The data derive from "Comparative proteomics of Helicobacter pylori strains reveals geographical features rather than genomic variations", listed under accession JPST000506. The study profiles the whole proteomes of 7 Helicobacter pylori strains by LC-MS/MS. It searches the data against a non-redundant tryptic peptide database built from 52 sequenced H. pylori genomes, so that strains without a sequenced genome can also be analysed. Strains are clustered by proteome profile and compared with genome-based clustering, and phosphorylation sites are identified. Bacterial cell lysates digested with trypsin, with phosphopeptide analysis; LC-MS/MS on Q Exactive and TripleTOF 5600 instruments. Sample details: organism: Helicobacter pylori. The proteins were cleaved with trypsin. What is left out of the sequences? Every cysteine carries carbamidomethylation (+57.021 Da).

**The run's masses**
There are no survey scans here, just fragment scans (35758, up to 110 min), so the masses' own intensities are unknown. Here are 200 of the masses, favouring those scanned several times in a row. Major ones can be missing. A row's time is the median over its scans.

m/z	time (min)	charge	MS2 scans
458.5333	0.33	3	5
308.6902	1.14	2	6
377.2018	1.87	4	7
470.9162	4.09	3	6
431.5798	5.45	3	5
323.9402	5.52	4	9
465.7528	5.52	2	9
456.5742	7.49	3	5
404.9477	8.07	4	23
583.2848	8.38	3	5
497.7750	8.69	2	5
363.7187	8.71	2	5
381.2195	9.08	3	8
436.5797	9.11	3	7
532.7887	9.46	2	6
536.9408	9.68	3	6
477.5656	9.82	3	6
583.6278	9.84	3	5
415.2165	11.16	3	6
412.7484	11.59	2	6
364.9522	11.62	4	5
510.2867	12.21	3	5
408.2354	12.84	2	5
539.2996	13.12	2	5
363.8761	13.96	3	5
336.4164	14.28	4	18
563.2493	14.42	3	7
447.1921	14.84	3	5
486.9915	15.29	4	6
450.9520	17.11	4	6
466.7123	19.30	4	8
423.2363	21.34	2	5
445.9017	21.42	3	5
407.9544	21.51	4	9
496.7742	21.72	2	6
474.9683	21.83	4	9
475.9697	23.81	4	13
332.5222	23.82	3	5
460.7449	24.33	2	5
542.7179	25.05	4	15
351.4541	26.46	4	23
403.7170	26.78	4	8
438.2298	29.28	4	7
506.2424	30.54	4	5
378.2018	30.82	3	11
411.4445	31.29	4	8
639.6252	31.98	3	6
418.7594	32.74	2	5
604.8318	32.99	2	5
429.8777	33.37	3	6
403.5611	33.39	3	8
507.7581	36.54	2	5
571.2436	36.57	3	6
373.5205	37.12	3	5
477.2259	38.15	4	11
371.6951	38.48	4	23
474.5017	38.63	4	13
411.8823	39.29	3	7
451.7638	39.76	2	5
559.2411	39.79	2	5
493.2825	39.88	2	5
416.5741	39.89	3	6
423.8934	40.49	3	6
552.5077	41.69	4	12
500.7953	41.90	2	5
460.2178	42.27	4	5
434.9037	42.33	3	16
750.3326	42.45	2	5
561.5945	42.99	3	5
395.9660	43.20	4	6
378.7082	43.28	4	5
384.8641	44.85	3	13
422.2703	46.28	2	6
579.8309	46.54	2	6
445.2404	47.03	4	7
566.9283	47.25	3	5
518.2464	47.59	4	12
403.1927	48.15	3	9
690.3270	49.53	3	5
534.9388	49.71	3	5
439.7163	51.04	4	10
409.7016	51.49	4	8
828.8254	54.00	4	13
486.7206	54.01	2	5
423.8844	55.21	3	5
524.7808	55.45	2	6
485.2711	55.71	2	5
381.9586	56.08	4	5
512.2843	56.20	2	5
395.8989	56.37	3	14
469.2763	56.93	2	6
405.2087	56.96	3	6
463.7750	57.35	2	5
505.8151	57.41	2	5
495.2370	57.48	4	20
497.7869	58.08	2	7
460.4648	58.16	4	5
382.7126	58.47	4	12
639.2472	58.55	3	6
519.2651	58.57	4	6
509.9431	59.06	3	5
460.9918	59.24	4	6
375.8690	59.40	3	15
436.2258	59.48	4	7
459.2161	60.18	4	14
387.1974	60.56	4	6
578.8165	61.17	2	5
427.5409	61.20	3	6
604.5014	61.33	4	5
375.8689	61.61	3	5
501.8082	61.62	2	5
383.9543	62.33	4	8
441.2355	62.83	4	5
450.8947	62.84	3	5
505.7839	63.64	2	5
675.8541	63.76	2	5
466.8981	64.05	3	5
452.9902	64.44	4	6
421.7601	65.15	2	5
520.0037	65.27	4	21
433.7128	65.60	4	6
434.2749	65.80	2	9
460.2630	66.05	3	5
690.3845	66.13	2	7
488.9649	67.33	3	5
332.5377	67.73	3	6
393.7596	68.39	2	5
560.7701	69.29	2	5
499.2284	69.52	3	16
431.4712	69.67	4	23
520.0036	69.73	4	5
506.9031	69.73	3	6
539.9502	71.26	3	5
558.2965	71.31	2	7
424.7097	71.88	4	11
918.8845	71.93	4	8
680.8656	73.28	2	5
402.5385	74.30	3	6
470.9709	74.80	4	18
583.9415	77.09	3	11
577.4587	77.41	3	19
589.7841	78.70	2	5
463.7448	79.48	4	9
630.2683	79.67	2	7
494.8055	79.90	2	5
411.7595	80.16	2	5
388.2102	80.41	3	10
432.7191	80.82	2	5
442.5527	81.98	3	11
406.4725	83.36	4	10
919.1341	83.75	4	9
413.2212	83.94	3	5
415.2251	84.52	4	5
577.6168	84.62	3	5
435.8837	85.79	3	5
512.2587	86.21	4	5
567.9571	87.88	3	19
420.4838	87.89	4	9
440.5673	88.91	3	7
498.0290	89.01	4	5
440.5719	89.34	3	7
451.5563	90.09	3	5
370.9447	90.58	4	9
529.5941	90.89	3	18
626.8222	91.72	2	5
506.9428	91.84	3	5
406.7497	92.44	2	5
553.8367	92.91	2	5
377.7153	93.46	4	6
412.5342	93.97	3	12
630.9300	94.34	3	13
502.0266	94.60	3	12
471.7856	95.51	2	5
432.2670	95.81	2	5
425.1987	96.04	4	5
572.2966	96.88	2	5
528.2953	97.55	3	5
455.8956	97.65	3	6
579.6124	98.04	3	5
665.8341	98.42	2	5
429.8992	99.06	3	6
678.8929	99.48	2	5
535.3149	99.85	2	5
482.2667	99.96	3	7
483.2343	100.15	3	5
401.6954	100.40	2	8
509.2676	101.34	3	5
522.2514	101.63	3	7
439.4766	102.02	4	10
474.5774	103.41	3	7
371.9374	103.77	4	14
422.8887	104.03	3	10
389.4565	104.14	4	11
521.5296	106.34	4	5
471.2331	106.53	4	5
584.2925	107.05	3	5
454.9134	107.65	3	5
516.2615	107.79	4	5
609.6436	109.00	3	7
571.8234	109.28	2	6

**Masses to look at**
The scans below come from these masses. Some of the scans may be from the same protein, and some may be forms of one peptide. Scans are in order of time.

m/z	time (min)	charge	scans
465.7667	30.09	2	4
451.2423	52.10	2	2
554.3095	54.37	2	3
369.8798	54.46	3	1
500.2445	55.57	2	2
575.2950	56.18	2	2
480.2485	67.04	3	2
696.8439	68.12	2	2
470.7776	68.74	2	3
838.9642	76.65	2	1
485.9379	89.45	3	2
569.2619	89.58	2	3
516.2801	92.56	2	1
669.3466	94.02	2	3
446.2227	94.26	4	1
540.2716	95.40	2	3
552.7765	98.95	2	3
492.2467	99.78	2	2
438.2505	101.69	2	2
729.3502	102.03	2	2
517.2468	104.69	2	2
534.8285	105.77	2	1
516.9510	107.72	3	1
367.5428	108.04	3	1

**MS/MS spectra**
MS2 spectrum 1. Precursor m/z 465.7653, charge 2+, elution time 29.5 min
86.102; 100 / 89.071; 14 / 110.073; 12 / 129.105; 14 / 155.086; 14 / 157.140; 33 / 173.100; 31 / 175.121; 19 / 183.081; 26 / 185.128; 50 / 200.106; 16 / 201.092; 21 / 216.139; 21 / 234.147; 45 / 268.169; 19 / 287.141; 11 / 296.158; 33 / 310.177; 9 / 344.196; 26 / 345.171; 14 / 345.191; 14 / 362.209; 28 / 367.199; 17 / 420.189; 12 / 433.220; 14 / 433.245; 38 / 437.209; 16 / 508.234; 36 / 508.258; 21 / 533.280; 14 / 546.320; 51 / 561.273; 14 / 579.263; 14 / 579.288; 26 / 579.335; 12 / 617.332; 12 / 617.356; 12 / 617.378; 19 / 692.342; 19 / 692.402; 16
Fragment assignments: 129.105 -> y1-H2O | 183.081 -> b2-H2O | 201.092 -> b2 | 216.139 -> y2-H2O | 234.147 -> y2 | 296.158 -> b3-H2O | 344.196 -> y3-H2O | 345.171 -> y3-NH3 | 362.209 -> y3 | 367.199 -> b4-H2O | 433.245 -> y4 | 546.320 -> y5 | 617.356 -> y6
Candidates, best first:
1. EALALAQSK - high

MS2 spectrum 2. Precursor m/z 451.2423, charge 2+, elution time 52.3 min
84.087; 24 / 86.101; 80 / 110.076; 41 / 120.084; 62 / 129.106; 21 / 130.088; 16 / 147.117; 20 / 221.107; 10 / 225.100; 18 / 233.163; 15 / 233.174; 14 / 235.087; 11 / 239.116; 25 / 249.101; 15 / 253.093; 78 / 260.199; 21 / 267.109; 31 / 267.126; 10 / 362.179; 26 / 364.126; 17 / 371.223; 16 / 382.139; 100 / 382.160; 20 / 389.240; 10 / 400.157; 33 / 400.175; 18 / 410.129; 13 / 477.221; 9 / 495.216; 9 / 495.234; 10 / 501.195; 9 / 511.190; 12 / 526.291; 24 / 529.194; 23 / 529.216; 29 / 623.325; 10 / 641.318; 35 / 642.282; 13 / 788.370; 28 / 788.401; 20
Fragment assignments: 130.088 -> y1-NH3 | 233.163 -> a2 | 260.199 -> y2 | 371.223 -> y3-H2O | 389.240 -> y3 | 495.234 -> b4-H2O | 526.291 -> y4 | 623.325 -> y5-H2O | 641.318 -> y5 | 642.282 -> b5 | 788.401 -> y6
Candidates, best first:
1. LFDHELK - high

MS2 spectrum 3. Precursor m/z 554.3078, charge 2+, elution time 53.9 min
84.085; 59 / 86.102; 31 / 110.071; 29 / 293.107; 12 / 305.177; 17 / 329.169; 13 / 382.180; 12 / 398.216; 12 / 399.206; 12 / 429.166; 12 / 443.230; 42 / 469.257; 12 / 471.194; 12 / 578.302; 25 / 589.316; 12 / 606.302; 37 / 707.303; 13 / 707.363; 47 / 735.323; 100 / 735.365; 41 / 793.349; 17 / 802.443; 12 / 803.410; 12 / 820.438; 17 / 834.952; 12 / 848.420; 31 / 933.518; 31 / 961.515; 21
Fragment assignments: 443.230 -> b4 | 578.302 -> a5 | 606.302 -> b5 | 820.438 -> y7-NH3 | 848.420 -> b7 | 933.518 -> y8-H2O | 961.515 -> b8
Candidates, best first:
1. RNTAYEILK - fairly high

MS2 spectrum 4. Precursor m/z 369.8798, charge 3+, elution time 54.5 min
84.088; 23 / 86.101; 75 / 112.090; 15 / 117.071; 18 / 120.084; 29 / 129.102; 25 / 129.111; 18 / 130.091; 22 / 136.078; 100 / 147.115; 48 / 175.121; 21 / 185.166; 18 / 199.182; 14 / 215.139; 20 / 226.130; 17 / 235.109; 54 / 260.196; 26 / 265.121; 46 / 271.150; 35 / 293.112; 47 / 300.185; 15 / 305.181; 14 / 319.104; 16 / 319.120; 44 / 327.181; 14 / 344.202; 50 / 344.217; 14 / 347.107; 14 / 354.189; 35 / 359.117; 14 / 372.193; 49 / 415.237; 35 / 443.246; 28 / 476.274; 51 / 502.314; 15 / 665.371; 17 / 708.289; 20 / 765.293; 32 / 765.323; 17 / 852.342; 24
Fragment assignments: 129.102 -> y1-H2O | 129.111 -> a1 | 136.078 -> b2++ | 147.115 -> y1 | 260.196 -> y2 | 271.150 -> b2 | 344.202 -> a3 | 354.189 -> b3-H2O | 372.193 -> b3 | 502.314 -> y4 | 665.371 -> y5
Candidates, best first:
1. RNTAYEILK - fairly high

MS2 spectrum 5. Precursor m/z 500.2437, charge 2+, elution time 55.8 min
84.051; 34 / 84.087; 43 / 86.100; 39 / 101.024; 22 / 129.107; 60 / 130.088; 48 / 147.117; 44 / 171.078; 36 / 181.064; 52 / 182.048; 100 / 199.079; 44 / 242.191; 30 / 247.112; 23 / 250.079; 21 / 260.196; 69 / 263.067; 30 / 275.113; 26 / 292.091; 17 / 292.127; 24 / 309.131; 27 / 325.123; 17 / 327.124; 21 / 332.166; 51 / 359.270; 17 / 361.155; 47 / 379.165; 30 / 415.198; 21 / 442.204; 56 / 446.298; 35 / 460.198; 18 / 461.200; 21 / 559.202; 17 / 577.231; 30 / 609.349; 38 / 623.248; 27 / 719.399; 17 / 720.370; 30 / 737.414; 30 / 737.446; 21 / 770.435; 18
Fragment assignments: 130.088 -> y1-NH3 | 260.196 -> y2 | 263.067 -> b2 | 359.270 -> y3 | 446.298 -> y4 | 609.349 -> y5 | 719.399 -> y6-H2O | 737.414 -> y6
Candidates, best first:
1. DM(ox)QYSVLK - high

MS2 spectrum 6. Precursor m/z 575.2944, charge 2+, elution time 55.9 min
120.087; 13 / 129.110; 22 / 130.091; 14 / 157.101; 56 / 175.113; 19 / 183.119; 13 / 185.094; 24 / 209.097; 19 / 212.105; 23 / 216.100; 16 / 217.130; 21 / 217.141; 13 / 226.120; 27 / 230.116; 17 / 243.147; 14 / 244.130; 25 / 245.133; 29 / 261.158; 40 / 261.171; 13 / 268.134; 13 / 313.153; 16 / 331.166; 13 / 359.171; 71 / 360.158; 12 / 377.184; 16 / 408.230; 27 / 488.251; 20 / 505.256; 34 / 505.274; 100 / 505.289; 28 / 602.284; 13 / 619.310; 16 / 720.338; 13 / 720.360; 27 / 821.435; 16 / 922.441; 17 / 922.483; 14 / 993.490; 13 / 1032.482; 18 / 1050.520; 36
Fragment assignments: 244.130 -> y2-NH3 | 261.158 -> y2 | 359.171 -> internal NPF | 408.230 -> y3 | 488.251 -> y4-NH3 | 505.274 -> y4 | 602.284 -> y5-NH3 | 619.310 -> y5 | 720.360 -> y6 | 922.441 -> y8 | 993.490 -> y9 | 1050.520 -> y10
Candidates, best first:
1. VGATTTNPFNK - high

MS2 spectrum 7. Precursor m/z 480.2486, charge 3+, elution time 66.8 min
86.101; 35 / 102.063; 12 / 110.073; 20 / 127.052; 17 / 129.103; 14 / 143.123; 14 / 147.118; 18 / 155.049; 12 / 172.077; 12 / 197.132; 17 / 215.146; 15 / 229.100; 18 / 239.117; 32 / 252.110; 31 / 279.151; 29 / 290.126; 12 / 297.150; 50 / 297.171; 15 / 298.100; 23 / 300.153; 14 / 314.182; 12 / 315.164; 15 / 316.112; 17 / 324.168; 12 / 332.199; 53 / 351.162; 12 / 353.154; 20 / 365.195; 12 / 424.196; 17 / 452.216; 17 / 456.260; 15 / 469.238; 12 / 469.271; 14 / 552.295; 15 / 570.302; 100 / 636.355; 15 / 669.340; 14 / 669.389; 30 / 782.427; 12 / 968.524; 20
Fragment assignments: 110.073 -> Imm-H | 129.103 -> y1-H2O | 300.153 -> internal GLE | 314.182 -> y3-H2O | 315.164 -> y3-NH3 | 316.112 -> internal EGE | 324.168 -> b4-H2O | 332.199 -> y3 | 353.154 -> internal THN | 424.196 -> internal THNA | 452.216 -> y4-NH3 | 456.260 -> y8++ | 552.295 -> y5-H2O | 570.302 -> y5 | 968.524 -> y9
Candidates, best first:
1. GNGLEGELVTHNAK - fairly high

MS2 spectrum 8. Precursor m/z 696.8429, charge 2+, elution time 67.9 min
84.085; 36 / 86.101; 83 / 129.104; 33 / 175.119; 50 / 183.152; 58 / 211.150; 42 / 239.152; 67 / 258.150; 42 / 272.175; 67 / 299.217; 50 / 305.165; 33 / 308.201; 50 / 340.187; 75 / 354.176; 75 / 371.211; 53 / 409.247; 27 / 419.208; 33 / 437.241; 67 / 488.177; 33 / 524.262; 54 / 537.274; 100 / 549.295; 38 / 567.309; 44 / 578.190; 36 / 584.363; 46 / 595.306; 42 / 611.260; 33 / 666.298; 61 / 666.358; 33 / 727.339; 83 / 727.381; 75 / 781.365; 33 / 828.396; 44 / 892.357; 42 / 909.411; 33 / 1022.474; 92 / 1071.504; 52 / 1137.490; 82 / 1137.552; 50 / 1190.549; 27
Fragment assignments: 175.119 -> y1 | 239.152 -> b2-NH3 | 305.165 -> y2-NH3 | 354.176 -> b3-NH3 | 371.211 -> b3 | 419.208 -> y4-NH3 | 537.274 -> y5 | 727.381 -> b6 | 909.411 -> y8 | 1022.474 -> y9 | 1071.504 -> b10
Candidates, best first:
1. VRDLQDETGGFR - high

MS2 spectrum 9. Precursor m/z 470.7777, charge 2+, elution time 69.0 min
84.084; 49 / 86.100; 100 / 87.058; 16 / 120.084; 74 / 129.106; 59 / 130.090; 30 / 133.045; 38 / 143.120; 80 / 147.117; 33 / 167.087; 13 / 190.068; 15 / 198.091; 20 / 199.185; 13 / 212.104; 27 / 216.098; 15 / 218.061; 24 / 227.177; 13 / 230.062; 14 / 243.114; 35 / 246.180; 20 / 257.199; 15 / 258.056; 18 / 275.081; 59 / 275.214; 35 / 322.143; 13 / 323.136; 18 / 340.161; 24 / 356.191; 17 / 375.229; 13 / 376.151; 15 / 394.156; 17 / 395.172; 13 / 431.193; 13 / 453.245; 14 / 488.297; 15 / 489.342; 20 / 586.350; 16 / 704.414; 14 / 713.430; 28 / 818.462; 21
Fragment assignments: 212.104 -> b2 | 246.180 -> y2 | 323.136 -> b3-NH3 | 340.161 -> b3 | 375.229 -> y3 | 453.245 -> b4
Candidates, best first:
1. PNQLLEVK - medium

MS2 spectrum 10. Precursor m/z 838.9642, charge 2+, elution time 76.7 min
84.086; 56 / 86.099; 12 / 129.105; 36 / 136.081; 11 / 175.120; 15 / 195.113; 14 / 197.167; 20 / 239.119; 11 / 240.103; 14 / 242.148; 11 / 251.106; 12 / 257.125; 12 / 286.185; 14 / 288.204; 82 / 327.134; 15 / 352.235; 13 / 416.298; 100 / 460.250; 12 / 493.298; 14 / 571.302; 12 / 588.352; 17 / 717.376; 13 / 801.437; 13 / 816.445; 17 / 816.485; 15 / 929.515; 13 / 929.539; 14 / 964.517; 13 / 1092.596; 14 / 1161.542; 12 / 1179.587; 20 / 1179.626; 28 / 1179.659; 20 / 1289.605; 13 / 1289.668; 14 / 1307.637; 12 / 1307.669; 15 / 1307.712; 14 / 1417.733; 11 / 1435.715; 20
Fragment assignments: 86.099 -> Imm-L/I | 286.185 -> y2-NH3 | 352.235 -> b3-H2O | 416.298 -> y3 | 588.352 -> y5 | 717.376 -> y6 | 816.445 -> y7 | 929.539 -> y8 | 1092.596 -> y9 | 1179.626 -> y10 | 1289.668 -> y11-H2O | 1307.712 -> y11 | 1417.733 -> y12-H2O
Candidates, best first:
1. KIQQSYLVEGDLRK - high

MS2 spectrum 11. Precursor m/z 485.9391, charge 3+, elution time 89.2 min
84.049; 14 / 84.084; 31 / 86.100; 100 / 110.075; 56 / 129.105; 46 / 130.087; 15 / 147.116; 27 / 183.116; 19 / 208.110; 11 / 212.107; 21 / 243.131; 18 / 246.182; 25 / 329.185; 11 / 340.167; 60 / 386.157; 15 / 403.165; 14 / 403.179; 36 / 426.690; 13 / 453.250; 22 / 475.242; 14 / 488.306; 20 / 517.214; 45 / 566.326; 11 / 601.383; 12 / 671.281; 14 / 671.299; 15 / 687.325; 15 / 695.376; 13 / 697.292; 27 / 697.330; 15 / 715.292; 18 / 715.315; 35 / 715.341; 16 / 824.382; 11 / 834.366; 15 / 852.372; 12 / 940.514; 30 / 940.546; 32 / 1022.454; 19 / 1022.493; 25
Fragment assignments: 130.087 -> y1-NH3 | 246.182 -> y2 | 488.306 -> y4 | 601.383 -> y5 | 940.546 -> y8
Candidates, best first:
1. LNCKPNQLLEVK - fairly high

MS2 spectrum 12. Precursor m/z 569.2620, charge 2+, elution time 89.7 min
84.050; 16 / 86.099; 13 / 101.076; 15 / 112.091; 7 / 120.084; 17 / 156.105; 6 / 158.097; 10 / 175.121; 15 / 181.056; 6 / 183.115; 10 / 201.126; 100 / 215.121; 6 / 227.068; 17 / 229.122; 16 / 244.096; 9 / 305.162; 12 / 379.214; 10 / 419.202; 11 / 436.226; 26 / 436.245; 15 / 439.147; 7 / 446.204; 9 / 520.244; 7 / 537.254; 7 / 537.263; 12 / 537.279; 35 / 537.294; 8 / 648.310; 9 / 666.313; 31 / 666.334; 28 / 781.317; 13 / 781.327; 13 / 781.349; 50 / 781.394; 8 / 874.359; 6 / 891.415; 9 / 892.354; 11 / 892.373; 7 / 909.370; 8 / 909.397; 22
Relative to scan 8, the neutral mass is about 255.16 Da lighter. The peaks in common include that scan's y1, y5 and y8.
Fragment assignments: 86.099 -> Imm-L/I | 175.121 -> y1 | 201.126 -> a2 | 229.122 -> b2 | 305.162 -> y2-NH3 | 379.214 -> y3 | 419.202 -> y4-NH3 | 436.226 -> y4 | 446.204 -> y8-H2O++ | 520.244 -> y5-NH3 | 537.279 -> y5 | 648.310 -> y6-H2O | 666.313 -> y6 | 781.349 -> y7 | 892.373 -> y8-NH3 | 909.397 -> y8
Candidates, best first:
1. DLQDETGGFR - high

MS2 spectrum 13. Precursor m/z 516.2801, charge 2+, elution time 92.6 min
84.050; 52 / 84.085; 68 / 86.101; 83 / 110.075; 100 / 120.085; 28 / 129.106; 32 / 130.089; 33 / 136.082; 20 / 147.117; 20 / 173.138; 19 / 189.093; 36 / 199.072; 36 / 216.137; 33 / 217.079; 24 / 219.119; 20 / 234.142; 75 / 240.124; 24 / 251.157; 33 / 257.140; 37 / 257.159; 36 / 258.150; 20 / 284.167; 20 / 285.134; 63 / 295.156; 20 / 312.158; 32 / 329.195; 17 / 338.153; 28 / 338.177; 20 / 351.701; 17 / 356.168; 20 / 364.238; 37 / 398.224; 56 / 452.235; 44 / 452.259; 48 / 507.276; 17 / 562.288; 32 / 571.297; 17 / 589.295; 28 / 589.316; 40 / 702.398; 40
Fragment assignments: 199.072 -> b2-H2O | 216.137 -> y2-H2O | 217.079 -> b2 | 234.142 -> y2 | 295.156 -> y5++ | 312.158 -> b3-H2O | 351.701 -> y6++ | 364.238 -> internal LIH | 452.259 -> y4 | 507.276 -> p-H2O++ | 562.288 -> b5-H2O | 571.297 -> y5-H2O | 589.316 -> y5 | 702.398 -> y6
Candidates, best first:
1. ESLIHFASK - high

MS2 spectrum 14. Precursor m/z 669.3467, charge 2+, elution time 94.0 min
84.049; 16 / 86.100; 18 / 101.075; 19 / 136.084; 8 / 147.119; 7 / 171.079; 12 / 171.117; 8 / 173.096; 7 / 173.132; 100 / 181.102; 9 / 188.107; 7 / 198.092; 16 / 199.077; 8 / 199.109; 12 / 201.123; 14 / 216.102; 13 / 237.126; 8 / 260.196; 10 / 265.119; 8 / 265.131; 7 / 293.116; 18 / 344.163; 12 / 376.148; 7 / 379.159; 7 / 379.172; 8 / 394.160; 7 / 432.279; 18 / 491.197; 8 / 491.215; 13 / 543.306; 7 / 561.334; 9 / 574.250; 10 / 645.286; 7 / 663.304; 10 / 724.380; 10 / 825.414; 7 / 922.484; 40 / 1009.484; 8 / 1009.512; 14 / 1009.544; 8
Fragment assignments: 173.132 -> a2 | 199.109 -> internal PT | 201.123 -> b2 | 260.196 -> y2 | 265.119 -> internal TY | 376.148 -> internal TYE-H2O | 394.160 -> internal TYE | 432.279 -> y4 | 543.306 -> y5-H2O | 724.380 -> y6 | 922.484 -> y8 | 1009.512 -> y9
Candidates, best first:
1. SIQSPTYETALK - high

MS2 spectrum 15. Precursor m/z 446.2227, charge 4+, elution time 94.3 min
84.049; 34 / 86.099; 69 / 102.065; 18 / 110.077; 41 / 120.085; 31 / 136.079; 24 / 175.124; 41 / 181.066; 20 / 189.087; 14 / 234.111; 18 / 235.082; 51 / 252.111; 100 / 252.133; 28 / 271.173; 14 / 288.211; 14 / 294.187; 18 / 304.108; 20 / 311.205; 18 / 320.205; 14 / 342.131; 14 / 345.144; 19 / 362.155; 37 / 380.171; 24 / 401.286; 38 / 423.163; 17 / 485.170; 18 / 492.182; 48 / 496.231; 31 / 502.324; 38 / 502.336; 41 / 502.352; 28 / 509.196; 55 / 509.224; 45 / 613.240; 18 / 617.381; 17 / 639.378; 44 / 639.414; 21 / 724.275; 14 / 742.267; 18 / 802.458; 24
Fragment assignments: 86.099 -> Imm-L/I | 136.079 -> Imm-Y | 235.082 -> b2-NH3 | 252.111 -> b2 | 271.173 -> y2-NH3 | 320.205 -> y5++ | 362.155 -> b3-H2O | 380.171 -> b3 | 401.286 -> y3 | 492.182 -> b4-NH3 | 502.336 -> y4 | 802.458 -> y6
Candidates, best first:
1. NHQEIEDNYHTLIR - fairly high

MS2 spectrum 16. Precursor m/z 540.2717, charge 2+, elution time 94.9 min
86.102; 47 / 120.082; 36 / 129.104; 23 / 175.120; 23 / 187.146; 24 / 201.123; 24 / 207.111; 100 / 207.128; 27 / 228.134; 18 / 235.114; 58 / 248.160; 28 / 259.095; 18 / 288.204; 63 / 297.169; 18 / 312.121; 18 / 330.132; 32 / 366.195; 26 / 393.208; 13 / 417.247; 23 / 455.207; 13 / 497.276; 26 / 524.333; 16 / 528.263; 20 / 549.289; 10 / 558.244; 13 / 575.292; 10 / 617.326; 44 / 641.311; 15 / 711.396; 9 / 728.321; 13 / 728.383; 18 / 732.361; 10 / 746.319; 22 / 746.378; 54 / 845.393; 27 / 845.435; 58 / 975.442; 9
Fragment assignments: 120.082 -> Imm-F | 175.120 -> y1 | 207.111 -> a2 | 259.095 -> internal EE | 288.204 -> y2 | 312.121 -> internal EAE-H2O | 330.132 -> internal EAE | 417.247 -> y3 | 617.326 -> y5 | 746.378 -> y6 | 845.435 -> y7
Candidates, best first:
1. SFVEAEEIR - high

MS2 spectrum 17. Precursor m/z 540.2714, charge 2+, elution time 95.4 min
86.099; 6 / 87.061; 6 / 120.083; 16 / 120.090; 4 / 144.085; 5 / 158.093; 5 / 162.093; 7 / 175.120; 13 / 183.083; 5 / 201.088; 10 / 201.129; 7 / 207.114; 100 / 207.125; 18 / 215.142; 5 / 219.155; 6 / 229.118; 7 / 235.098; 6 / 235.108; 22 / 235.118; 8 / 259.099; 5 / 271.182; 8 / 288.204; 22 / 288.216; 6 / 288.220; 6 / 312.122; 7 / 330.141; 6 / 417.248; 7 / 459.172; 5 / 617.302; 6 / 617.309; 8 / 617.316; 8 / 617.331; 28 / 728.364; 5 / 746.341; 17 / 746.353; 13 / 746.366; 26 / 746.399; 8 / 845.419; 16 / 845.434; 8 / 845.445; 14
The same precursor as scan 16. Recurring here: that scan's y1, y2, y3, y5, y6 and y7.
Fragment assignments: 86.099 -> Imm-L/I | 120.083 -> Imm-F | 158.093 -> y1-NH3 | 175.120 -> y1 | 201.088 -> internal EA | 207.114 -> a2 | 229.118 -> internal VE | 235.108 -> b2 | 288.204 -> y2 | 417.248 -> y3 | 459.172 -> internal EAEE | 617.331 -> y5 | 728.364 -> y6-H2O | 746.366 -> y6 | 845.434 -> y7
Candidates, best first:
1. SFVEAEEIR - high

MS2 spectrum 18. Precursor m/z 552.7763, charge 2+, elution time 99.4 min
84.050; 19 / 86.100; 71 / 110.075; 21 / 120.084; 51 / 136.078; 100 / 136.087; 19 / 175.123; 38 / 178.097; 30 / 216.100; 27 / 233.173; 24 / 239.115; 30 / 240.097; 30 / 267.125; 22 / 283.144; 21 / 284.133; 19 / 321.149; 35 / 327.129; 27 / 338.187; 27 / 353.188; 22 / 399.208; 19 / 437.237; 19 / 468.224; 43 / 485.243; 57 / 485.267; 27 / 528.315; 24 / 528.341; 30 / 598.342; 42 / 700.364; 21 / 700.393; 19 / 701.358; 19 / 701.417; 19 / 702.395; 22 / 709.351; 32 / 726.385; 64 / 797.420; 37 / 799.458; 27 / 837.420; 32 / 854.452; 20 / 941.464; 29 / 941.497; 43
Fragment assignments: 86.100 -> Imm-L/I | 120.084 -> Imm-F | 136.078 -> Imm-Y | 175.123 -> y1 | 338.187 -> y2 | 468.224 -> y3-NH3 | 485.243 -> y3 | 598.342 -> y4 | 726.385 -> y5 | 837.420 -> y6-NH3 | 854.452 -> y6 | 941.497 -> y7
Candidates, best first:
1. YSQQIFYR - high

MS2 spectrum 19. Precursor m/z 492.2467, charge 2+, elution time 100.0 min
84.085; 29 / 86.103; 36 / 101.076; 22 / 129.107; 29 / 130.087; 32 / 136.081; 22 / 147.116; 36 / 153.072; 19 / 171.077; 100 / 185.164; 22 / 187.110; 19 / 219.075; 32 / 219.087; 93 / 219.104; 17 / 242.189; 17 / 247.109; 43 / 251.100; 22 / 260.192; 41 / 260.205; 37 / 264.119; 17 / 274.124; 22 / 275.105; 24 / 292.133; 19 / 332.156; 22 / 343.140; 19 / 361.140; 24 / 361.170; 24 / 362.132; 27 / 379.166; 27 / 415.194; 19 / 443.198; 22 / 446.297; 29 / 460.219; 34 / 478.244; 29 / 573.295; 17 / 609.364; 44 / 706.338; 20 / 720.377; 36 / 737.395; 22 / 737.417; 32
Compared with scan 5, this peptide measures about 15.99 Da lighter. Shared peaks include that scan's y2, y4 and y6.
Fragment assignments: 130.087 -> y1-NH3 | 260.192 -> y2 | 446.297 -> y4 | 609.364 -> y5 | 737.417 -> y6
Candidates, best first:
1. DMQYSVLK - fairly high

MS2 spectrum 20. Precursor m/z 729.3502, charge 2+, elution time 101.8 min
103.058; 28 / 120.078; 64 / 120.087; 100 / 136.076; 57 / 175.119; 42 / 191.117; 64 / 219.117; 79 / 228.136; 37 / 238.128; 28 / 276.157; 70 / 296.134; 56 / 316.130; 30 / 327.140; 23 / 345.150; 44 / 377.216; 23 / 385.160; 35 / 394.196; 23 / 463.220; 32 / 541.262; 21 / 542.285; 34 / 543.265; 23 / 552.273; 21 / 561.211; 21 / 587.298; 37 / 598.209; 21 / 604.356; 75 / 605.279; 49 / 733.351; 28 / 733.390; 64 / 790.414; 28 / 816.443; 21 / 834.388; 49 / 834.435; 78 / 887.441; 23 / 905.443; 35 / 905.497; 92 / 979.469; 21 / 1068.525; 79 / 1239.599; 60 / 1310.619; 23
Fragment assignments: 120.078 -> Imm-F | 136.076 -> Imm-Y | 175.119 -> y1 | 191.117 -> a2 | 219.117 -> b2 | 377.216 -> y3 | 733.390 -> y6 | 834.435 -> y7 | 887.441 -> y8-H2O | 1068.525 -> y9 | 1239.599 -> y11 | 1310.619 -> y12
Candidates, best first:
1. FAGNYATENLTTR - high

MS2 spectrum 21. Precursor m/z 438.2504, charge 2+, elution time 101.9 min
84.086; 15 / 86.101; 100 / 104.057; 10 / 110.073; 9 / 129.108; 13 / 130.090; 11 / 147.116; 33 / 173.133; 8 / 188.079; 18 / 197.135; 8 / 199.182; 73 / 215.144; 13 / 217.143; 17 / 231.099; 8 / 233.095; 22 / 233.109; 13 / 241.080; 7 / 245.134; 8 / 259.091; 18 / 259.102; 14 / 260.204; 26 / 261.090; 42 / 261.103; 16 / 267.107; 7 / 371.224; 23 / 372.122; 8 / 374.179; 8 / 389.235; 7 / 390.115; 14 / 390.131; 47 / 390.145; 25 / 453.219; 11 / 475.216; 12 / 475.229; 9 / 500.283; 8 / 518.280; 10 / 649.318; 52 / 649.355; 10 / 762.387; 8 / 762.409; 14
Fragment assignments: 199.182 -> a2 | 371.224 -> y3-H2O | 372.122 -> internal MEE-H2O | 389.235 -> y3 | 390.131 -> internal MEE | 518.280 -> y4 | 649.318 -> y5 | 762.409 -> y6
Candidates, best first:
1. LIMEEIK - fairly high

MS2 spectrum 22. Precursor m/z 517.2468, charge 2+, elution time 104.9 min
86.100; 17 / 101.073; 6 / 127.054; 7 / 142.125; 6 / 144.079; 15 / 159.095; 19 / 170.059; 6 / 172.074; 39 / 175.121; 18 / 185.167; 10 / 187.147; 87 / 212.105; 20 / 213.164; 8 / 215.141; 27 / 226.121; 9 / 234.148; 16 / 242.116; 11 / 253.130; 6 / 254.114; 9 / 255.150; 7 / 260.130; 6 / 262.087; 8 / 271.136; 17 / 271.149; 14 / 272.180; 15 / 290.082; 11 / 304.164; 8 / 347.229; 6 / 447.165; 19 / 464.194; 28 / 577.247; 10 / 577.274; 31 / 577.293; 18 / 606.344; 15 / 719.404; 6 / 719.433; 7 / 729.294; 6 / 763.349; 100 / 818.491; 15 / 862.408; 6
Fragment assignments: 144.079 -> a2 | 159.095 -> Imm-W | 172.074 -> b2 | 175.121 -> y1 | 253.130 -> b3-H2O | 254.114 -> b3-NH3 | 262.087 -> internal CE-CO | 271.136 -> b3 | 290.082 -> internal CE | 304.164 -> y2 | 447.165 -> y3-NH3 | 464.194 -> y3 | 577.274 -> y4 | 763.349 -> y5 | 862.408 -> y6
Candidates, best first:
1. NGVWLCER - high

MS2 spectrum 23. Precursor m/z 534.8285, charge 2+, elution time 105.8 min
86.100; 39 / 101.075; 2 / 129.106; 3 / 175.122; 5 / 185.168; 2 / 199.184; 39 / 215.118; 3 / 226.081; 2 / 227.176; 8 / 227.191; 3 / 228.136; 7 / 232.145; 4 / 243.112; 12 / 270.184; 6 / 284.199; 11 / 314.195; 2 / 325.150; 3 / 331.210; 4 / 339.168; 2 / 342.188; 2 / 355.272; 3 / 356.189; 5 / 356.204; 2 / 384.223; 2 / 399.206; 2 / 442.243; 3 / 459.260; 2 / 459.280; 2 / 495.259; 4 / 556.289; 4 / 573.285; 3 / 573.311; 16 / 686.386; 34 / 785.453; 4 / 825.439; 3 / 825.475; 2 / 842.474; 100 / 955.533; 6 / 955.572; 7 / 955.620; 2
Fragment assignments: 175.122 -> y1 | 199.184 -> a2 | 215.118 -> y2-NH3 | 227.176 -> b2 | 228.136 -> internal IN | 270.184 -> internal IGV | 284.199 -> b3 | 331.210 -> y3 | 384.223 -> internal GVIN | 442.243 -> y4-NH3 | 459.260 -> y4 | 556.289 -> y5-NH3 | 573.311 -> y5 | 686.386 -> y6 | 785.453 -> y7 | 842.474 -> y8 | 955.572 -> y9
Candidates, best first:
1. IIGVINQVGR - high

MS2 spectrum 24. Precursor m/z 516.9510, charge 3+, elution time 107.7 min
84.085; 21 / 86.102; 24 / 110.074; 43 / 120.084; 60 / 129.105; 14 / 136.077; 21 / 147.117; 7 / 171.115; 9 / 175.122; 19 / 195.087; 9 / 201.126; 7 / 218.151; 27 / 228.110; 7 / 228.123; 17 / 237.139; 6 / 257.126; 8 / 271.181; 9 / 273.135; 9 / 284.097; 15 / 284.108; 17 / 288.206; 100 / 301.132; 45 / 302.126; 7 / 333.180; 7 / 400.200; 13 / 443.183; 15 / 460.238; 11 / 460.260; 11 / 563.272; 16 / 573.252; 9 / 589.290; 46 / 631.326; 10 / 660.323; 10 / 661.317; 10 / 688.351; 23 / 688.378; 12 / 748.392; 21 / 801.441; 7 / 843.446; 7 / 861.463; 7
Compared with scan 10, this peptide measures about 128.08 Da lighter. Shifted by that mass: scan 10's y5 to 460.260 (y4 here), y6 to 589.290 (y5 here), y7 to 688.351 (y6 here), y8 to 801.441 (y7 here).
Fragment assignments: 136.077 -> Imm-Y | 175.122 -> y1 | 271.181 -> y2-NH3 | 288.206 -> y2 | 460.260 -> y4 | 589.290 -> y5 | 631.326 -> b11++ | 688.351 -> y6 | 748.392 -> b6 | 801.441 -> y7
Candidates, best first:
1. KIQQSYLVEGDLR - high

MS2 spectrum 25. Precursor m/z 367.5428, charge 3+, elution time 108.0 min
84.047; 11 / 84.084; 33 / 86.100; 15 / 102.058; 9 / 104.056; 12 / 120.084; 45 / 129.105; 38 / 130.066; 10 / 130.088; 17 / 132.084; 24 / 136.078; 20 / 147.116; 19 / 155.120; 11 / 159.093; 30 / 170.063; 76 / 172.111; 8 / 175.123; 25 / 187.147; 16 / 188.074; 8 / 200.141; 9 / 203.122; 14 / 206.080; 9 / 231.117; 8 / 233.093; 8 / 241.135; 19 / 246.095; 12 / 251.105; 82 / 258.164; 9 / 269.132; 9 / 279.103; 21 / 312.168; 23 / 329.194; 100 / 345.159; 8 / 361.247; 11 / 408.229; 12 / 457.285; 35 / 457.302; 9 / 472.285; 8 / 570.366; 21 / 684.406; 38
Fragment assignments: 104.056 -> Imm-M | 159.093 -> Imm-W | 258.164 -> a2 | 312.168 -> y3-NH3 | 329.194 -> y3 | 345.159 -> internal VMN | 408.229 -> y7++ | 457.285 -> y4 | 570.366 -> y5 | 684.406 -> y6
Candidates, best first:
1. WVMNIKPGR - high

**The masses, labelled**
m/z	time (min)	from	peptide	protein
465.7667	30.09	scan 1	EALALAQSK	rplP
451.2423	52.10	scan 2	LFDHELK	Uncharacterized protein (A0A2R4LDU5)
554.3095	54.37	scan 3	RNTAYEILK	mqnC
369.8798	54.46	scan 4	RNTAYEILK	mqnC
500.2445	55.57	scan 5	DM(ox)QYSVLK	kdsA
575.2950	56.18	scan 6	VGATTTNPFNK	a variant or close relative of DNA ligase (A0A2T6VLJ0)
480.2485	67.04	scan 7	GNGLEGELVTHNAK	a variant or close relative of DNA ligase (A0A2T6VLJ0)
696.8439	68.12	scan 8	VRDLQDETGGFR	mqnC
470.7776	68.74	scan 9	PNQLLEVK (uncertain)	Uncharacterized protein (A0A2R4LDU5), if the peptide is right
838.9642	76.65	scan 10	KIQQSYLVEGDLRK	rpsM
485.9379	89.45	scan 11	LNCKPNQLLEVK	Uncharacterized protein (A0A2R4LDU5)
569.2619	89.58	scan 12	DLQDETGGFR	mqnC
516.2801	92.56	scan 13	ESLIHFASK	DNA ligase (A0A2T6VLJ0)
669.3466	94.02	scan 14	SIQSPTYETALK	kdsA
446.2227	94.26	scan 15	NHQEIEDNYHTLIR	a variant or close relative of DNA ligase (A0A2T6VLJ0)
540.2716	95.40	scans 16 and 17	SFVEAEEIR	rny
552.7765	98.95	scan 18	YSQQIFYR	Uncharacterized protein (A0A2R4LDU5)
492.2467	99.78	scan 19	DMQYSVLK	kdsA
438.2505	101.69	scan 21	LIMEEIK	tlpB
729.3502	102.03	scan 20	FAGNYATENLTTR	a variant or close relative of rny
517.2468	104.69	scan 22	NGVWLCER	kdsA
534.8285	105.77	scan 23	IIGVINQVGR	DNA ligase (A0A2T6VLJ0)
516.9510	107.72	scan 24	KIQQSYLVEGDLR	rpsM
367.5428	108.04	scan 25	WVMNIKPGR	rplP

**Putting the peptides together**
- Scans 1 and 25: 2 peptides of Large ribosomal subunit protein uL16 (rplP, P56041). These scans cover residues 93-101 and 116-124 of its 141 residues.
- Scans 2, 11 and 18: 3 peptides of Uncharacterized protein (HGK51_01065, A0A2R4LDU5). These scans cover residues 87-113 of its 127 residues. Scan 9 may belong here too.
- Scans 3, 4, 8 and 12: 3 peptides of Cyclic dehypoxanthine futalosine synthase (mqnC, A0AB74KMV3). These scans cover residues 249-260 and 367-375 of its 383 residues.
- Scans 5, 14, 19 and 22: 3 peptides of 2-dehydro-3-deoxyphosphooctonate aldolase (kdsA, P56060). These scans cover residues 139-146 and 154-173 of its 276 residues.
- Scans 6, 7, 13, 15 and 23: 5 peptides of DNA ligase (C2R72_03615, A0A2T6VLJ0) or of its close relatives.
- Scans 10 and 24: 2 peptides of Small ribosomal subunit protein uS13 (rpsM, P56020). These scans cover residues 59-72 of its 120 residues.
- Scans 16, 17 and 20: 2 peptides of Ribonuclease Y (rny, O25455) or of its close relatives.